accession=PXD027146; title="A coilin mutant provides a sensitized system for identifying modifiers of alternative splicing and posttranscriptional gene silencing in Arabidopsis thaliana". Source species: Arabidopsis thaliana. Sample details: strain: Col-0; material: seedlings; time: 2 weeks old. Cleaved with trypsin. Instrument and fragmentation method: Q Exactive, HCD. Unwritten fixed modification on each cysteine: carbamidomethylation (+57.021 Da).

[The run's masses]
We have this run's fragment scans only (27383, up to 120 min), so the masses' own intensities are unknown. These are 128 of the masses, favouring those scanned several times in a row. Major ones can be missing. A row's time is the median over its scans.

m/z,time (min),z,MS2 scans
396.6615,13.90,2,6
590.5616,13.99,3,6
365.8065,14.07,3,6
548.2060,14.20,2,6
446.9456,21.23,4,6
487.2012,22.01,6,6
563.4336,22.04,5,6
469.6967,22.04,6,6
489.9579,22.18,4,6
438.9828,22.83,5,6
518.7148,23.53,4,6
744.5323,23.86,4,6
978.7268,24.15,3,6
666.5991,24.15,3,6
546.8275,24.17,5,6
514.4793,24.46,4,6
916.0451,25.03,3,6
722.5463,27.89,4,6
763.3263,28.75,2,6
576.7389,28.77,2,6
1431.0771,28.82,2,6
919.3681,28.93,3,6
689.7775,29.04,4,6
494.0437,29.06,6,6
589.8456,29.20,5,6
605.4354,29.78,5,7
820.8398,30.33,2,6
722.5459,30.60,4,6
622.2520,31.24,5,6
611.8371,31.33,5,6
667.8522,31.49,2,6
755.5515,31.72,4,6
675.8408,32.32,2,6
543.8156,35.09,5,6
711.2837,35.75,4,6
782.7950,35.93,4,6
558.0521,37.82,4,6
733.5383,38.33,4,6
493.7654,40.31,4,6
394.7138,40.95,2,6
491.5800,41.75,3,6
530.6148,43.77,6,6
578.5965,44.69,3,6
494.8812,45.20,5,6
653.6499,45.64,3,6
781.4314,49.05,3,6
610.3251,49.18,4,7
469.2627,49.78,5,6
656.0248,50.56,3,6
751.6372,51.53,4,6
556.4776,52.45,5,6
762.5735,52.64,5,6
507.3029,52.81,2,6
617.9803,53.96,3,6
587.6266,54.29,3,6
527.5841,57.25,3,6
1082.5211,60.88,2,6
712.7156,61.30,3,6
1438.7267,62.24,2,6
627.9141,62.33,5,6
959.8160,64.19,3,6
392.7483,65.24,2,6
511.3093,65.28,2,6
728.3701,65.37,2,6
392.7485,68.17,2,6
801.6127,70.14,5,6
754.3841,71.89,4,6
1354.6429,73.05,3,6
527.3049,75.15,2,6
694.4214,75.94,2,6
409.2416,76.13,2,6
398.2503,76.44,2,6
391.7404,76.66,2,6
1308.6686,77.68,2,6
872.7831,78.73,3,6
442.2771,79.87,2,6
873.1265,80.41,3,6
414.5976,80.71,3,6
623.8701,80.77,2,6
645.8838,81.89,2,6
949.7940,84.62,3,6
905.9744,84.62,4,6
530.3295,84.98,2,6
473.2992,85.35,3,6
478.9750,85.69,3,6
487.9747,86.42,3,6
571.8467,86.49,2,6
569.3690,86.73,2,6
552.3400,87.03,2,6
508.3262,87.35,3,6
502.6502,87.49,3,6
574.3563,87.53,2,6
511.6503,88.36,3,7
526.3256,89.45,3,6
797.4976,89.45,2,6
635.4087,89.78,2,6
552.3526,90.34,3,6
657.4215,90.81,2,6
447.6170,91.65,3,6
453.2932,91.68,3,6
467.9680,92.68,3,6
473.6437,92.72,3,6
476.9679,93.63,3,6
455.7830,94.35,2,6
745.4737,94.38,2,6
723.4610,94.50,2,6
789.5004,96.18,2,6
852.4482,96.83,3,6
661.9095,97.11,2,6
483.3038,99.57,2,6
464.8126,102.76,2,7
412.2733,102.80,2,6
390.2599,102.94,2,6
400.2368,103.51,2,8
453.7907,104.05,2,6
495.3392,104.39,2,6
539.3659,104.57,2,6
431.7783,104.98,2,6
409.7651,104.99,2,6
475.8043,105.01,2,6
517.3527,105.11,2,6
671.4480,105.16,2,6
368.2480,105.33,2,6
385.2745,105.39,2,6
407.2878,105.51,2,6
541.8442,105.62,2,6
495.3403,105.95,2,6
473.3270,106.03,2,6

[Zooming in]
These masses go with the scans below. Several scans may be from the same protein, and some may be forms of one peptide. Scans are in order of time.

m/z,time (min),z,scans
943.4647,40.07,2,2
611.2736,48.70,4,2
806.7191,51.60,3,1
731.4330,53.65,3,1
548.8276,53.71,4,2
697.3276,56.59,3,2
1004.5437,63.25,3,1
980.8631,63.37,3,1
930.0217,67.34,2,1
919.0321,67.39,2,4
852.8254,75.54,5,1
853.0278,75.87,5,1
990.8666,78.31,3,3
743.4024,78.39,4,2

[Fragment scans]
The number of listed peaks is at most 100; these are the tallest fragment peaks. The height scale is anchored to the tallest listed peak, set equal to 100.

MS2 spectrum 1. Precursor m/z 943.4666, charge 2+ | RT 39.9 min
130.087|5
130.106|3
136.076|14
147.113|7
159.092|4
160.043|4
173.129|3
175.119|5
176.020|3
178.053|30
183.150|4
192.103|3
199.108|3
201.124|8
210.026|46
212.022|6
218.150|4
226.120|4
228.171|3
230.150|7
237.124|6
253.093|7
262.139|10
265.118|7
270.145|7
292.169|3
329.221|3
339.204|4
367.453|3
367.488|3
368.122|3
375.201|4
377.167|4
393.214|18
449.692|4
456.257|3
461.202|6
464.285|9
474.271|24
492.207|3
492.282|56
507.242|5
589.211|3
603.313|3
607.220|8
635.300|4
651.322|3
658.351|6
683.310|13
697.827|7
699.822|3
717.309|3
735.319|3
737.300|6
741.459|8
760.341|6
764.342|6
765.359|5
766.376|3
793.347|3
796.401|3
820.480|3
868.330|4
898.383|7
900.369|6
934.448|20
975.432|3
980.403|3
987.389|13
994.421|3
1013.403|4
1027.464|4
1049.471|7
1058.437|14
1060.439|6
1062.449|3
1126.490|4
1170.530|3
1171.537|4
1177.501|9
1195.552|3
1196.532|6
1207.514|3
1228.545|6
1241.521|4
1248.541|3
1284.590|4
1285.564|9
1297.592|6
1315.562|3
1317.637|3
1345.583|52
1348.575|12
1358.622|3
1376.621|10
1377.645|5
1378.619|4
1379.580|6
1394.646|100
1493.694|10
Candidates: {"YTKVPTFDGLEQSSDAK": 0.99}
Annotated peaks: y1-NH3 130.087; immonium Y 136.076; y1 147.113; internal PT 199.108; y2-NH3 201.124; y2 218.150; internal KV 228.171; internal TK 230.150; a2 237.124; b2 265.118; internal TKV 329.221; b3-H2O 375.201; b3 393.214; internal PTFD 461.202; a4 464.285; b4-H2O 474.271; b4 492.282; y5 507.242; y6 635.300; y13++ 697.827; y7 764.342; y9 934.448; y10 1049.471; y12 1297.592; y13-H2O 1376.621; y13 1394.646

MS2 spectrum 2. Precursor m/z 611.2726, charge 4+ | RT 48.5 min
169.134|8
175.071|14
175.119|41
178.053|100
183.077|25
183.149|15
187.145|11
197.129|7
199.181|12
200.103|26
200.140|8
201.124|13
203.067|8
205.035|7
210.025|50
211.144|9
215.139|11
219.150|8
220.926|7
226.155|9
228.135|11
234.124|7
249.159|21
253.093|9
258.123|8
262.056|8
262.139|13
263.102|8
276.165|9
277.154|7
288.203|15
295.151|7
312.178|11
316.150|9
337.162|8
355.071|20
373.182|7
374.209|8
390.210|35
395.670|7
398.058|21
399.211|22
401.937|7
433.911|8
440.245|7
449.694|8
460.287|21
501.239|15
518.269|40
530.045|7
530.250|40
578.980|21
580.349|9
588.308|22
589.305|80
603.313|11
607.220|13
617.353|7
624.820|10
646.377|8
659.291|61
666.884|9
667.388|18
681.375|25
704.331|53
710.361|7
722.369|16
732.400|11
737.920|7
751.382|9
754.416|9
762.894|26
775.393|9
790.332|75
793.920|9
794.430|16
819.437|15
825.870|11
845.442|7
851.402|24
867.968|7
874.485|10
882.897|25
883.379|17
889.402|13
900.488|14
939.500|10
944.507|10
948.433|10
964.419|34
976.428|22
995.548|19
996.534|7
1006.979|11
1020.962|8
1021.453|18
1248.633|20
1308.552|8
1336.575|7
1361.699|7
Candidates: {"AQSDLYNWRGSGMSVMEMSHR": 0.99}
Annotated peaks: y1 175.119; b2-NH3 183.077; b2 200.103; y2-NH3 295.151; y2 312.178; internal SDL 316.150; y6++ 395.670; y3 399.211; y4 530.250; y5 659.291; y6 790.332; y14++ 825.870; y15++ 882.897; y7 889.402; y16++ 964.419; y8 976.428; y17++ 1020.962; y12 1308.552
Probable second peptide in the scan: SSSGLRPSKTLFVINFDAQNTR, 4+, precursor 610.32. Ions: b2 175.071; y2 276.165; y3 390.210; y4 518.269; b6 588.308; y5 589.305; y6 704.331; y7 851.402; b9 900.488

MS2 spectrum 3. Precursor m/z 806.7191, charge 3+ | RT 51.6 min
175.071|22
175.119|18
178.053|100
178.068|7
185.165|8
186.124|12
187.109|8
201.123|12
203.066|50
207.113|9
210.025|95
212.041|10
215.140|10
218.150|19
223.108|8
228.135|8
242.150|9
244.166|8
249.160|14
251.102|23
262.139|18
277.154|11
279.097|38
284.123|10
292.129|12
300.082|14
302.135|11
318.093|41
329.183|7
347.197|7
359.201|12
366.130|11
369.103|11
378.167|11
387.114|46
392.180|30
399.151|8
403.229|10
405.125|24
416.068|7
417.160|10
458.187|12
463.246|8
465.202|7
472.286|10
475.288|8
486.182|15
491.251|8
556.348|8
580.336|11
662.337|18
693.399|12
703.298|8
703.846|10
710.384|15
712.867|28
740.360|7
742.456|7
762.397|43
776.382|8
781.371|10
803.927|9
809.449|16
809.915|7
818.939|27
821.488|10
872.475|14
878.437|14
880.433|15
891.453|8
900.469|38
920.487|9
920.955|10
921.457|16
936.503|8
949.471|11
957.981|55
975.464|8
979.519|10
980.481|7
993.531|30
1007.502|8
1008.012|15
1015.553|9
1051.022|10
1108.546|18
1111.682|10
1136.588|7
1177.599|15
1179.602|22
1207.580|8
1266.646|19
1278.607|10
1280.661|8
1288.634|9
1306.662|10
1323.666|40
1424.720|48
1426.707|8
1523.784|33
Candidates: {"SDDSVDYIVTGSWGDKAFKEAK": 0.99}
Annotated peaks: a2 175.071; internal SV 187.109; y2-NH3 201.123; b2 203.066; y2 218.150; internal YI-CO 249.160; internal DY-CO 251.102; internal YI 277.154; internal DY 279.097; internal DSV-H2O 284.123; b3-H2O 300.082; internal DSV 302.135; b3 318.093; y3-H2O 329.183; internal VDY 378.167; b4-H2O 387.114; internal DYI 392.180; b4 405.125; internal DDSV 417.160; y4 475.288; b5-H2O 486.182; internal VDYI 491.251; y12++ 662.337; y6 693.399; y13++ 712.867; y14++ 762.397; y15++ 818.939; y7 821.488; y16++ 900.469; y17-NH3++ 949.471; y17++ 957.981; y9 993.531; y20++ 1108.546; y11 1266.646; y12 1323.666; y13 1424.720; y14 1523.784

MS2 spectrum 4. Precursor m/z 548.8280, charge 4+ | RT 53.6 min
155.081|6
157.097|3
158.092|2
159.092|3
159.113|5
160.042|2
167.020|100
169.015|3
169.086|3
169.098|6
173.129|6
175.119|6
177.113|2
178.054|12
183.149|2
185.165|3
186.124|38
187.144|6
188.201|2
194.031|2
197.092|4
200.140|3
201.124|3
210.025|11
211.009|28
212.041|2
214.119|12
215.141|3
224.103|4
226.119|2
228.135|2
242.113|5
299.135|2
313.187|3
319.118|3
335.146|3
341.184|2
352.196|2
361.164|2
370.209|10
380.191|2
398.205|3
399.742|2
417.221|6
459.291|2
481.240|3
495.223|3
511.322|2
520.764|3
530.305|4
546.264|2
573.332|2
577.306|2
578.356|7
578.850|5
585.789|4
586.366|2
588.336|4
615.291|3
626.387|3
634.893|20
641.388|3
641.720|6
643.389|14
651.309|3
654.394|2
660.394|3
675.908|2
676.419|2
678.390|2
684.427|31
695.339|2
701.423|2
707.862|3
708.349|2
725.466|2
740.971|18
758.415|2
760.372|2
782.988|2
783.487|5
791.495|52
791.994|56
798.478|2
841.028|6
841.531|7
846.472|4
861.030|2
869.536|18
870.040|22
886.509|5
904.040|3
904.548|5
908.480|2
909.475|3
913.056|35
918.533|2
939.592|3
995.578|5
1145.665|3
Candidates: {"NVGPSGVTIVIIRKDLIGNAR": 0.99}
Annotated peaks: internal GP 155.081; internal VG 157.097; y1-NH3 158.092; internal VT-CO 173.129; y1 175.119; a2 186.124; internal TI-CO 187.144; b2-NH3 197.092; internal VT 201.124; b2 214.119; internal TI 215.141; internal GPS-H2O 224.103; internal GPS 242.113; internal GPSG 299.135; internal VGPS 341.184; y4 417.221; b6-NH3 495.223; y5 530.305; y10++ 578.356; y11-NH3++ 626.387; y11++ 634.893; y18+++ 641.388; y18+++ M+1 641.720; y6 643.389; y19+++ 660.394; y12-NH3++ 675.908; y12++ 684.427; b8-NH3 695.339; y13++ 740.971; y7 758.415; y14-NH3++ 782.988; y14++ 791.495; y14++ M+1 791.994; y15++ 841.028; y15++ M+1 841.531; y16-NH3++ 861.030; y16++ 869.536; y16++ M+1 870.040; y8 886.509; y17-NH3++ 904.548; y17++ 913.056

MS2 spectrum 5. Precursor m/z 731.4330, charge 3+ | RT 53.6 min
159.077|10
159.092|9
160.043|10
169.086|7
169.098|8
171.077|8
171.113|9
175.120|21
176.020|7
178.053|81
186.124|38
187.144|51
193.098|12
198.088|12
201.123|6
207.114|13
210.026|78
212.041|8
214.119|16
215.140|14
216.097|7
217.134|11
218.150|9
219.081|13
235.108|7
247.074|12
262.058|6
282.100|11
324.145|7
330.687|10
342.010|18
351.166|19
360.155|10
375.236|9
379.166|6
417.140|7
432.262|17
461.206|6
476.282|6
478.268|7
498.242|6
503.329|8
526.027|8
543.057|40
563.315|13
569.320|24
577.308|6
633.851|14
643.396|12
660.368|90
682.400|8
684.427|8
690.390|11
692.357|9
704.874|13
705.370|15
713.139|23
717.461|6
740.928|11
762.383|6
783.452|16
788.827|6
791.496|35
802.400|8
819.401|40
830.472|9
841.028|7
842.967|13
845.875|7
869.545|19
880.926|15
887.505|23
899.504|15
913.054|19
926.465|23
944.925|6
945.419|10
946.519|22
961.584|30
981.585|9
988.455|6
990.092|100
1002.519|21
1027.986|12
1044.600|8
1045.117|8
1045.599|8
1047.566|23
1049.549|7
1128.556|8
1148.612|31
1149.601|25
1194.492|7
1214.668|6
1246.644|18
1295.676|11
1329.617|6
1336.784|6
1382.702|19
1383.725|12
The same neutral mass as scan 4, in a different charge state and at about the same time. The peaks in common include that scan's b2, y1, y6, y12++, y14++, y15++, y16++ and y17++.
Candidates: {"NVGPSGVTIVIIRKDLIGNAR": 0.90}
Annotated peaks: y1 175.120; a2 186.124; b2 214.119; b4-NH3 351.166; y6 643.396; y12++ 684.427; y14++ 791.496; y15++ 841.028; y16++ 869.545; y17++ 913.054; y18++ 961.584; y19-NH3++ 981.585; y19++ 990.092

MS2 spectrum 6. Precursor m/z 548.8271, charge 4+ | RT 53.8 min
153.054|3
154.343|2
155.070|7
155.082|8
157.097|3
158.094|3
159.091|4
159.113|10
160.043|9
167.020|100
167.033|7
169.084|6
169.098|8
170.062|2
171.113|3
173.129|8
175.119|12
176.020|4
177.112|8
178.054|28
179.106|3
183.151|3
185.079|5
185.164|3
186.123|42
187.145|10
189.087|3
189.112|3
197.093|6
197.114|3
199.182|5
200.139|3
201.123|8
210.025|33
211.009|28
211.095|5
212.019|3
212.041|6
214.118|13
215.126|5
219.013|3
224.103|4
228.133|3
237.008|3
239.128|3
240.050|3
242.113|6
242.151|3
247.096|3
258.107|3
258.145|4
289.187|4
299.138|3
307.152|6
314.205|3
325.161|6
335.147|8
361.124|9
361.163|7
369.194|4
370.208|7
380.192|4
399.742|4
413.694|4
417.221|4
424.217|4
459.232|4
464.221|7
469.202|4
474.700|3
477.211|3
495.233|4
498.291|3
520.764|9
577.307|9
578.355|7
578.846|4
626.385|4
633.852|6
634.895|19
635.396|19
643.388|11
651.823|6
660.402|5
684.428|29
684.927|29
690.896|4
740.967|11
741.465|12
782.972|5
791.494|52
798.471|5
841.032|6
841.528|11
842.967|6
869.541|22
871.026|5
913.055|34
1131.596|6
Same neutral mass as scan 5, in a different charge state and at about the same time. The peaks in common include scan 5's b2, y1, y6, y12++, y14++, y15++, y16++ and y17++.
Candidates: {"NVGPSGVTIVIIRKDLIGNAR": 0.99}
Annotated peaks: y1-NH3 158.094; y1 175.119; a2 186.123; b2-NH3 197.093; b2 214.118; internal GPS-H2O 224.103; internal GPS 242.113; internal GVT 258.145; internal GPSG 299.138; internal VTI 314.205; y4 417.221; y10++ 578.355; y11-NH3++ 626.385; y11++ 634.895; y11++ M+1 635.396; y6 643.388; y19+++ 660.402; y12++ 684.428; y12++ M+1 684.927; y13++ 740.967; y13++ M+1 741.465; y14++ 791.494; y15++ 841.032; y15++ M+1 841.528; y16++ 869.541; y17++ 913.055

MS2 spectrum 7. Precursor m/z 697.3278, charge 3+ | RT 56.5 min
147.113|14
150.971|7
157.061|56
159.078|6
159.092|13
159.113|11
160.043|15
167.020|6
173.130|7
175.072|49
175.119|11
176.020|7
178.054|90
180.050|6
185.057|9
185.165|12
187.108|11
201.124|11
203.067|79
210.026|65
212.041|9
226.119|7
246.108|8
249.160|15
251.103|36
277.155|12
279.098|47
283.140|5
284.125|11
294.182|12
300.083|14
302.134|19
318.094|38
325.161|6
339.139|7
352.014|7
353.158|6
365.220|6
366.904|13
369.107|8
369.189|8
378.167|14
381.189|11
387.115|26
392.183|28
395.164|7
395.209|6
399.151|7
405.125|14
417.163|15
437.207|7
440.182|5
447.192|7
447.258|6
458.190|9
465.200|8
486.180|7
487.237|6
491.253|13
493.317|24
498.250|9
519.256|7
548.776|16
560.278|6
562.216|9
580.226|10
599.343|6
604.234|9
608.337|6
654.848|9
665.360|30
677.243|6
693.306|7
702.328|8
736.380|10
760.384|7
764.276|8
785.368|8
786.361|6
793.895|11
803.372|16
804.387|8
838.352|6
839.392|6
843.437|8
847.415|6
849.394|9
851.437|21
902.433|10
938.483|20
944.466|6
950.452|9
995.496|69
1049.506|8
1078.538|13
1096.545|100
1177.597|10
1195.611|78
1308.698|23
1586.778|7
Compared with scan 3, the neutral mass is about 328.17 Da lighter. The peaks in common include scan 3's b2, b3 and b4. Moved by the same mass: scan 3's y4 to 147.113 (y1 here), y6 to 365.220 (y3 here), y7 to 493.317 (y4 here), y9 to 665.360 (y6 here), y11 to 938.483 (y8 here).
Candidates: {"SDDSVDYIVTGSWGDKAFK": 0.99}
Annotated peaks: y1 147.113; internal TG 159.078; immonium W 159.092; internal SV-CO 159.113; internal VT-CO 173.130; a2 175.072; b2-H2O 185.057; internal SV 187.108; internal VT 201.124; b2 203.067; internal TGS 246.108; internal DY-CO 251.103; y2-NH3 277.155; internal DY 279.098; internal DSV-H2O 284.125; y2 294.182; b3-H2O 300.083; internal DSV 302.134; b3 318.094; y3 365.220; internal VDY 378.167; b4-H2O 387.115; internal DYI 392.183; b4 405.125; internal DDSV 417.163; internal SVDY 465.200; b5-H2O 486.180; internal VDYI 491.253; y4 493.317; y9++ 498.250; y10++ 548.776; y5 608.337; y12++ 654.848; y6 665.360; y13++ 736.380; b7-H2O 764.276; y14-NH3++ 785.368; y14++ 793.895; y15++ 843.437; y7 851.437; y8 938.483; y17++ 944.466; y9 995.496; y10-H2O 1078.538; y10 1096.545; y11-H2O 1177.597; y11 1195.611; y12 1308.698; y14 1586.778

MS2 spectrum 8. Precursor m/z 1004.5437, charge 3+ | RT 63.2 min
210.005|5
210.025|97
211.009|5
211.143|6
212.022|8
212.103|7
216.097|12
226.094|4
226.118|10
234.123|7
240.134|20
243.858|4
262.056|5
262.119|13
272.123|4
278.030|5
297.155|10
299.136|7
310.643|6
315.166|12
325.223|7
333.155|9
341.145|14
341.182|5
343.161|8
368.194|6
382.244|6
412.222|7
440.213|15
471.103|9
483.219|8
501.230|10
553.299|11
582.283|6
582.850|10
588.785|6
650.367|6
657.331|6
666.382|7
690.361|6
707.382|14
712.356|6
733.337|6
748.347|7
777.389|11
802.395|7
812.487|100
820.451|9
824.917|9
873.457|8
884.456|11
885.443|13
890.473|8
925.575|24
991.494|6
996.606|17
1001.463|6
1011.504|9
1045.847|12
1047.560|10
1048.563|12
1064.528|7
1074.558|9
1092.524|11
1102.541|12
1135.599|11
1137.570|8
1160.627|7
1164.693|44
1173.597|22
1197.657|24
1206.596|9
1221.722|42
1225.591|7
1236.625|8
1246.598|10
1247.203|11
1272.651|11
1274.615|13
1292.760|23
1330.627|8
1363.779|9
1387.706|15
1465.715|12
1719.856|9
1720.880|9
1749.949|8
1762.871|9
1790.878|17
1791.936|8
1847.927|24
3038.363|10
Candidates: {"ASASTTVGSEQRVINFAAGPAALPENVLLK": 0.90}
Annotated peaks: b3-H2O 212.103; internal AGP 226.118; internal PAA 240.134; internal AAGP 297.155; b4-H2O 299.136; internal NFA 333.155; internal PEN 341.145; internal ENV 343.161; internal PENV 440.213; b6-H2O 501.230; internal PENVL 553.299; y11++ 582.850; b8-H2O 657.331; internal PENVLL 666.382; y7 812.487; b16++ 824.917; y8 925.575; y9 996.606; b11-H2O 1001.463; y22-NH3++ 1160.627; y11 1164.693; y23++ 1197.657; y12 1221.722; y24++ 1247.203; b13 1274.615; y13 1292.760; y14 1363.779; b14 1387.706; b17 1719.856; b18 1790.878; b19 1847.927

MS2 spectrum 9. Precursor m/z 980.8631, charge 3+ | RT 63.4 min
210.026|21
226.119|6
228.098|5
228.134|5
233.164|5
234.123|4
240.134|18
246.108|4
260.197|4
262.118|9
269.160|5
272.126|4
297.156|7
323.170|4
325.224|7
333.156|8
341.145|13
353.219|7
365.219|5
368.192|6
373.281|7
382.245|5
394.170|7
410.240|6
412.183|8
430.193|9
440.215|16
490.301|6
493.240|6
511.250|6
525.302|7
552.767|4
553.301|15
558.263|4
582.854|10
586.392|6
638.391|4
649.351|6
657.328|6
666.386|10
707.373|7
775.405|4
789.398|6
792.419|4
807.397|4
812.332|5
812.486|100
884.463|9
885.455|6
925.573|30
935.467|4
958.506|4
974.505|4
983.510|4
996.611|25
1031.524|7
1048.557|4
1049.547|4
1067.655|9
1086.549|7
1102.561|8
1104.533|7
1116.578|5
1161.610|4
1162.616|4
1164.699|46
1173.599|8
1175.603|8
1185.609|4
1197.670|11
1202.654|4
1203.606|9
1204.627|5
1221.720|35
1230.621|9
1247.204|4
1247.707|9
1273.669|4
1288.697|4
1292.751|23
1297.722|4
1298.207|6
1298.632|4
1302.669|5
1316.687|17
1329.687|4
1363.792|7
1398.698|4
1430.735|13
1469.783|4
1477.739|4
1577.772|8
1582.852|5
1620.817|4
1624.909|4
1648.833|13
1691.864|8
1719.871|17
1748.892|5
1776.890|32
Relative to scan 8, this peptide measures about 71.04 Da lighter. Shared peaks include scan 8's y9, y11, y11++, y12, y13, y14, y23++ and y24++. Shifted by that mass, divided by the ion's charge: scan 8's b14 to 1316.687 (b13 here), b16++ to 789.398 (b15++ here), b17 to 1648.833 (b16 here), b18 to 1719.871 (b17 here), b19 to 1776.890 (b18 here).
Candidates: {"SASTTVGSEQRVINFAAGPAALPENVLLK": 0.99}
Annotated peaks: internal AGP 226.119; b3-H2O 228.098; internal IN 228.134; internal NF-CO 234.123; internal PAA 240.134; b3 246.108; y2 260.197; internal NF 262.118; internal AAGP 297.156; internal NFA 333.156; internal PEN 341.145; internal PAAL 353.219; y3 373.281; b5-H2O 430.193; internal PENV 440.215; y9-NH3++ 490.301; b11++ 552.767; internal PENVL 553.301; y11++ 582.854; y5 586.392; internal PENVLL 666.386; b15++ 789.398; y7 812.486; y8 925.573; y9 996.611; y10 1067.655; b11 1104.533; y11 1164.699; a12 1175.603; y23++ 1197.670; b12 1203.606; y12 1221.720; y24++ 1247.204; y24++ M+1 1247.707; y25-H2O++ 1288.697; y13 1292.751; y25++ 1297.722; b13 1316.687; y14 1363.792; b14 1430.735; b15 1577.772; y16 1624.909; b16 1648.833; a17 1691.864; b17 1719.871; a18 1748.892; b18 1776.890

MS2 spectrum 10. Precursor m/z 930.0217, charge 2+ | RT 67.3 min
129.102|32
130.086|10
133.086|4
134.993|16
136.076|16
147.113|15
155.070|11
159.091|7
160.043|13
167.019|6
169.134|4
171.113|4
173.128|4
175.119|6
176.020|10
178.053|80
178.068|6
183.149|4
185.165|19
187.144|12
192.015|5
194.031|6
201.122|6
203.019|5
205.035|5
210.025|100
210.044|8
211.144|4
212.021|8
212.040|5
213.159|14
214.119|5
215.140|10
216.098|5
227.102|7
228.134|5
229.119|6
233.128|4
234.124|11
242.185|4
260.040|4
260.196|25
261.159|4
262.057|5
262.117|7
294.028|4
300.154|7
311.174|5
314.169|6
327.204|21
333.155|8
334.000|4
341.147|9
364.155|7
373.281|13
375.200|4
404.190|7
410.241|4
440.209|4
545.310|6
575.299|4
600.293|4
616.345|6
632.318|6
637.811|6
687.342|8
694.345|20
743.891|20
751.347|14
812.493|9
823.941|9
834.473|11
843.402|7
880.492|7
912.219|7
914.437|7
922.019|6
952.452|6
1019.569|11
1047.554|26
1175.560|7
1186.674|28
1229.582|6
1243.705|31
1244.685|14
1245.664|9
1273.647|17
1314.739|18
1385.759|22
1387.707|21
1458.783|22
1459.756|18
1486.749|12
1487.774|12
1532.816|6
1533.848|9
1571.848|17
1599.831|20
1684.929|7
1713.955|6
Candidates: {"VINFAAGPAALPENVLLK plus a sodium ion in place of a proton (+21.982 Da), site not determined": 0.90}
Annotated peaks: y1-H2O 129.102; y1-NH3 130.086; y1 147.113; a2 185.165; b2 213.159; y2-H2O 242.185; y2 260.196; b3 327.204; internal NFA 333.155; y3 373.281; internal INF 375.200; internal NFAA 404.190; b5 545.310; b6 616.345; y16++ 823.941; y7 834.473; y17++ 880.492; y11 1186.674; y12 1243.705; a13 1245.664; b13 1273.647; y13 1314.739; y14 1385.759; b14 1387.707; b15 1486.749; y15 1532.816; a16 1571.848; b16 1599.831

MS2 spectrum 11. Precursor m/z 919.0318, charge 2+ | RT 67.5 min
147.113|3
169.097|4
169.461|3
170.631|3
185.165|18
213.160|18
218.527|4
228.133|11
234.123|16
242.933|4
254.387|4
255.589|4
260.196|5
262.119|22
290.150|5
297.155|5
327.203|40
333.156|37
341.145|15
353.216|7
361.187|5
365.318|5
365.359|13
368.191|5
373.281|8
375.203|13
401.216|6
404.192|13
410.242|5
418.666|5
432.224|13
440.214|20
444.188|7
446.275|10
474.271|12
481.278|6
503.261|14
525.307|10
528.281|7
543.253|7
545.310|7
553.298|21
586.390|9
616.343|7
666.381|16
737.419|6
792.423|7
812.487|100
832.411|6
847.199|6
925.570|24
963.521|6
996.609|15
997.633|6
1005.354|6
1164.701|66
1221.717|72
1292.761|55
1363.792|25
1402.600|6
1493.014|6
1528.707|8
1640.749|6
Relative to scan 10, this peptide measures about 21.98 Da lighter. Recurring here: scan 10's b2, b3, b5, b6, y1, y2 and y3. Shifted by that mass: scan 10's y7 to 812.487, y11 to 1164.701, y12 to 1221.717, y13 to 1292.761, y14 to 1363.792.
Candidates: {"VINFAAGPAALPENVLLK": 0.99}
Annotated peaks: y1 147.113; internal PA 169.097; a2 185.165; b2 213.160; internal IN 228.133; internal NF-CO 234.123; y2 260.196; internal NF 262.119; internal FAA 290.150; internal AAGP 297.155; b3 327.203; internal NFA 333.156; internal PEN 341.145; internal PAAL 353.216; y3 373.281; internal INF 375.203; internal NFAA 404.192; internal PENV 440.214; a4 446.275; b4 474.271; b5-NH3 528.281; b5 545.310; internal PENVL 553.298; y5 586.390; b6 616.343; internal PENVLL 666.381; y7 812.487; y8 925.570; y9 996.609; y11 1164.701; y12 1221.717; y13 1292.761; y14 1363.792

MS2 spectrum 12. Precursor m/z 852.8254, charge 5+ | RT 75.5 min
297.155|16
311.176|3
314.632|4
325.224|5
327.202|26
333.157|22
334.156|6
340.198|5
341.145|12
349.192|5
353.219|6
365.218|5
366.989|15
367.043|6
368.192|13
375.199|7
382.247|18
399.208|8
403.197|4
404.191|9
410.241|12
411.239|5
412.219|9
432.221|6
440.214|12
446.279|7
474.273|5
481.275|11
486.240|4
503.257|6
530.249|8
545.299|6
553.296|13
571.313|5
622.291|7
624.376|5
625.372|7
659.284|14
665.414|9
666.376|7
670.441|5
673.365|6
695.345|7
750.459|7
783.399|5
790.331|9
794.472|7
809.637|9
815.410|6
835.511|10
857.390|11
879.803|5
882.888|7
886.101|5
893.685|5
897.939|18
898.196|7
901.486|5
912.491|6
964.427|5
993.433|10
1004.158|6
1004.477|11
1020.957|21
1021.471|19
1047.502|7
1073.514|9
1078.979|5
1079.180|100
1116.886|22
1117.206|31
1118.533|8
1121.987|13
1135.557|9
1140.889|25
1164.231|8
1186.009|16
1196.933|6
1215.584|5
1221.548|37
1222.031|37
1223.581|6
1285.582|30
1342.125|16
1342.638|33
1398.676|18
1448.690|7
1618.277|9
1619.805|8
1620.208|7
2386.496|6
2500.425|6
Relative to scan 2, this peptide measures about 1818.03 Da heavier. Recurring here: scan 2's y3, y4, y5, y6, y15++, y16++ and y17++.
Candidates: {"VINFAAGPAALPENVLLKAQSDLYNWRGSGMSVMEMSHR": 0.99}
Annotated peaks: internal AAGP 297.155; b3 327.202; internal NFA 333.157; internal PEN 341.145; internal PAAL 353.219; internal INF 375.199; y3 399.208; internal NFAA 404.191; internal PENV 440.214; b4 474.273; y4 530.249; b5 545.299; internal PENVL 553.296; y5 659.284; internal PENVLL 666.376; b7 673.365; y6 790.331; y22+++ 857.390; y15++ 882.888; b10 912.491; y16++ 964.427; y17++ 1020.957; y28+++ 1079.180; y29+++ 1116.886; y19++ 1121.987; y31+++ 1164.231; y20++ 1186.009; y33+++ 1215.584; y21++ 1221.548; y22++ 1285.582; y23++ 1342.125; y23++ M+1 1342.638; y24++ 1398.676; y28++ 1618.277

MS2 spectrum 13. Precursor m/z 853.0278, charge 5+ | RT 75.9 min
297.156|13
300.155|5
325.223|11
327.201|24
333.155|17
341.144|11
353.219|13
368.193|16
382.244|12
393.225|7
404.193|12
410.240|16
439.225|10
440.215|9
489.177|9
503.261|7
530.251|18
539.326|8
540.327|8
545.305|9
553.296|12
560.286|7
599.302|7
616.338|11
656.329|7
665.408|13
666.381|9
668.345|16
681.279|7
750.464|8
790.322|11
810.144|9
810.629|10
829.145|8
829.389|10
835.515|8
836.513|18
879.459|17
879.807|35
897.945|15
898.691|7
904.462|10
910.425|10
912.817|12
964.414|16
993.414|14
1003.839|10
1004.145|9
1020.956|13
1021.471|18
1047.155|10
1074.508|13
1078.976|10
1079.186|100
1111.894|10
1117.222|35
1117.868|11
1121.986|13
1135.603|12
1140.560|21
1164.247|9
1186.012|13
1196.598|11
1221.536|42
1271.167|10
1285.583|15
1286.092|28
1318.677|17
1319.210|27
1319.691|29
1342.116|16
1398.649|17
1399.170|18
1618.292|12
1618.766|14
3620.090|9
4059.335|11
Candidates: {"VINFAAGPAALPENVLLKAQSDLYNWRGSGMSVMEMSHR as its M+1 isotope": 0.60, "VINFAAGPAALPEN[Deamidated]VLLKAQSDLYNWRGSGMSVMEMSHR": 0.30}
Deamidation and a 13C precursor both add about 1 Da.
Annotated peaks (best match): internal AAGP 297.156; b3 327.201; internal NFA 333.155; internal PEN 341.144; internal PAAL 353.219; internal NFAA 404.193; y4 530.251; b5 545.305; internal PENVL 553.296; b6 616.338; b7-NH3 656.329; internal PENVLL 666.381; y6 790.322; y16++ 964.414; y26+++ 1003.839; y17++ 1020.956; y28+++ 1079.186; y19++ 1121.986; y30+++ 1140.560; y31+++ 1164.247; y20++ 1186.012; y32+++ 1196.598; y21++ 1221.536; y22++ 1285.583; y22++ M+1 1286.092; y23++ 1342.116; y24++ 1398.649; y28++ 1618.292

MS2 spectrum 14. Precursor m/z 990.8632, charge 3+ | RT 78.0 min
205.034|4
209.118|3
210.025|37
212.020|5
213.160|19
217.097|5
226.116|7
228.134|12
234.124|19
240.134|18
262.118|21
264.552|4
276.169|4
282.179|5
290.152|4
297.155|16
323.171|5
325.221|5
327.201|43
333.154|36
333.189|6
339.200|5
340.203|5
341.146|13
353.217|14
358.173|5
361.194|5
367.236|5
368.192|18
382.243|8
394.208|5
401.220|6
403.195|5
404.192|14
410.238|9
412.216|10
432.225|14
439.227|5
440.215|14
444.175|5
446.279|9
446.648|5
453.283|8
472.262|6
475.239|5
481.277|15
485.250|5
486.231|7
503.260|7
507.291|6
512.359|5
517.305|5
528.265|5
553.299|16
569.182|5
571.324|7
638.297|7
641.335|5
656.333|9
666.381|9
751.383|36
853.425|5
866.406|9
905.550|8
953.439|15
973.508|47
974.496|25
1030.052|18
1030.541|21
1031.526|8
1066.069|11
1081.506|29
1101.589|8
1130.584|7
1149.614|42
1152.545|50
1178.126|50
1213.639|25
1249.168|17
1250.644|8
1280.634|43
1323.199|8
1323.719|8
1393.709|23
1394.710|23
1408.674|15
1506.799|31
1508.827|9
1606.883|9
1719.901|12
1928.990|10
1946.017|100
Relative to scan 11, the neutral mass is about 1133.52 Da heavier. Shared peaks include scan 11's b2 and b3. Shifted by that mass: that scan's y1 to 1280.634 (y10 here), y2 to 1393.709 (y11 here), y3 to 1506.799 (y12 here), y5 to 1719.901 (y14 here), y7 to 1946.017 (y16 here).
Candidates: {"VINFAAGPAALPENVLLKAQSDLYNWR": 0.99}
Annotated peaks: b2 213.160; internal AGP 226.116; internal IN 228.134; internal NF-CO 234.124; internal PAA 240.134; internal NF 262.118; internal ALP 282.179; internal AAGP 297.155; b3 327.201; internal NFA 333.154; internal PEN 341.146; internal PAAL 353.217; y2 361.194; internal NFAA 404.192; internal PENV 440.215; y3 475.239; internal PENVL 553.299; y4 638.297; b7-NH3 656.333; internal PENVLL 666.381; y5 751.383; y6 866.406; y7 953.439; y16++ 973.508; y17++ 1030.052; y8 1081.506; b22-H2O++ 1101.589; y20++ 1149.614; y9 1152.545; y21++ 1178.126; y22++ 1213.639; y23++ 1249.168; y10 1280.634; y11 1393.709; y11 M+1 1394.710; y12 1506.799; y14 1719.901; y16-NH3 1928.990; y16 1946.017

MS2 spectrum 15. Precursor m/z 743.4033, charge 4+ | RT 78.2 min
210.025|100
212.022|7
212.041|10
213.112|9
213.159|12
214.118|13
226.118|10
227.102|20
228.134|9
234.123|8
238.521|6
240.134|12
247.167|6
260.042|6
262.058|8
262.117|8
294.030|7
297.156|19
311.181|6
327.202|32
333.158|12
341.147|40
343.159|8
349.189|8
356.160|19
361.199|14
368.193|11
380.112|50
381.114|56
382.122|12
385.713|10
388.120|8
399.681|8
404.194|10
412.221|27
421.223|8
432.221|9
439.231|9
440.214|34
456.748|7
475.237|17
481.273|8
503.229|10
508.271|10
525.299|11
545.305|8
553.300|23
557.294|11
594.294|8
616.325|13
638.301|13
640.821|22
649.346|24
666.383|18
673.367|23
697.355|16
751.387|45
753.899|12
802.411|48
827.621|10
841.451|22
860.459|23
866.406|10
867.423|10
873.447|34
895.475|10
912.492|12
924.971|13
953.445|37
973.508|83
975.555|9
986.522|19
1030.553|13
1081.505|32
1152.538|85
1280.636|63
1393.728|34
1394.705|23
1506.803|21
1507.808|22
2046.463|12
The same neutral mass as scan 14, in a different charge state and at about the same time. The peaks in common include that scan's y6, y7, y8, y9, y10, y11, y12 and y16++.
Candidates: {"VINFAAGPAALPENVLLKAQSDLYNWR": 0.99}
Annotated peaks: b2 213.159; internal NV 214.118; internal AGP 226.118; internal PE 227.102; internal IN 228.134; internal NF-CO 234.123; internal PAA 240.134; internal NF 262.117; internal AAGP 297.156; b3 327.202; internal NFA 333.158; internal PEN 341.147; internal ENV 343.159; y2 361.199; internal NFAA 404.194; internal PENV 440.214; y3 475.237; b5 545.305; internal PENVL 553.300; y4 638.301; y10++ 640.821; y16+++ 649.346; internal PENVLL 666.383; b7 673.367; y11++ 697.355; y5 751.387; y12++ 753.899; b9 841.451; y14++ 860.459; y6 866.406; b10-NH3 895.475; b10 912.492; y15++ 924.971; y7 953.445; y16++ 973.508; y8 1081.505; y9 1152.538; y10 1280.636; y11 1393.728; y12 1506.803; y12 M+1 1507.808

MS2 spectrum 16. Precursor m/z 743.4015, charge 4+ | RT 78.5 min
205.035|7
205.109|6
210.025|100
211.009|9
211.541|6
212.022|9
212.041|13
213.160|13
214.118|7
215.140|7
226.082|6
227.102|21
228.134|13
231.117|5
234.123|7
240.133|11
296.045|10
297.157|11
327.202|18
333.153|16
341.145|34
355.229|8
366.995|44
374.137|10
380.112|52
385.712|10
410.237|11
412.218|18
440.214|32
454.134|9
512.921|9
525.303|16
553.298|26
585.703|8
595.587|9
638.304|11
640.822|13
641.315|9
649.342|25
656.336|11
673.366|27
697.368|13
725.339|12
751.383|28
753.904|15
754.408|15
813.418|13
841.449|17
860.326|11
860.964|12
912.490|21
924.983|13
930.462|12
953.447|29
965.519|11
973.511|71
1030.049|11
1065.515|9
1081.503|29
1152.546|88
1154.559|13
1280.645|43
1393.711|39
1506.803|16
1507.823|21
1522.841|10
The same precursor as scan 15 and at about the same time. Shared peaks include scan 15's y10++, y11, y11++, y12, y12++, y15++, y16++ and y16+++.
Candidates: {"VINFAAGPAALPENVLLKAQSDLYNWR": 0.99}
Annotated peaks: b2 213.160; internal NV 214.118; internal PE 227.102; internal IN 228.134; internal PAA 240.133; internal AAGP 297.157; b3 327.202; internal NFA 333.153; internal PEN 341.145; internal PENV 440.214; internal PENVL 553.298; y4 638.304; y10++ 640.822; y16+++ 649.342; b7-NH3 656.336; b7 673.366; y11++ 697.368; y5 751.383; y12++ 753.904; y12++ M+1 754.408; b9 841.449; b10 912.490; y15++ 924.983; y7 953.447; y16++ 973.511; y17++ 1030.049; y8 1081.503; y9 1152.546; y10 1280.645; y11 1393.711; y12 1506.803

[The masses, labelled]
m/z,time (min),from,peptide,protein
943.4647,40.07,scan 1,YTKVPTFDGLEQSSDAK,PSAT2
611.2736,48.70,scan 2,AQSDLYNWRGSGMSVMEMSHR,PSAT2
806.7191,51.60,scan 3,SDDSVDYIVTGSWGDKAFKEAK,PSAT2
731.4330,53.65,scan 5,NVGPSGVTIVIIRKDLIGNAR,PSAT2
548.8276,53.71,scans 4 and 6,NVGPSGVTIVIIRKDLIGNAR,PSAT2
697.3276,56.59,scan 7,SDDSVDYIVTGSWGDKAFK,PSAT2
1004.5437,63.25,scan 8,ASASTTVGSEQRVINFAAGPAALPENVLLK,PSAT2
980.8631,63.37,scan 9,SASTTVGSEQRVINFAAGPAALPENVLLK,PSAT2
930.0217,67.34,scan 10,"VINFAAGPAALPENVLLK plus a sodium ion in place of a proton (+21.982 Da), site not determined",PSAT2
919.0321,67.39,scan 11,VINFAAGPAALPENVLLK,PSAT2
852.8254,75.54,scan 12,VINFAAGPAALPENVLLKAQSDLYNWRGSGMSVMEMSHR,PSAT2
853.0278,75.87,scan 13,VINFAAGPAALPENVLLKAQSDLYNWRGSGMSVMEMSHR as its M+1 isotope (uncertain),PSAT2
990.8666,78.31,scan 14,VINFAAGPAALPENVLLKAQSDLYNWR,PSAT2
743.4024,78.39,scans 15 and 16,VINFAAGPAALPENVLLKAQSDLYNWR,PSAT2

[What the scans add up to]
- Scans 1, 2, 3, 4, 5, 6, 7, 8, 9, 10, 11, 12, 13, 14, 15 and 16: 10 peptides of Phosphoserine aminotransferase 2, chloroplastic (PSAT2, Q9SHP0). These scans cover residues 51-101, 149-170, 186-202 and 258-278 of its 422 residues.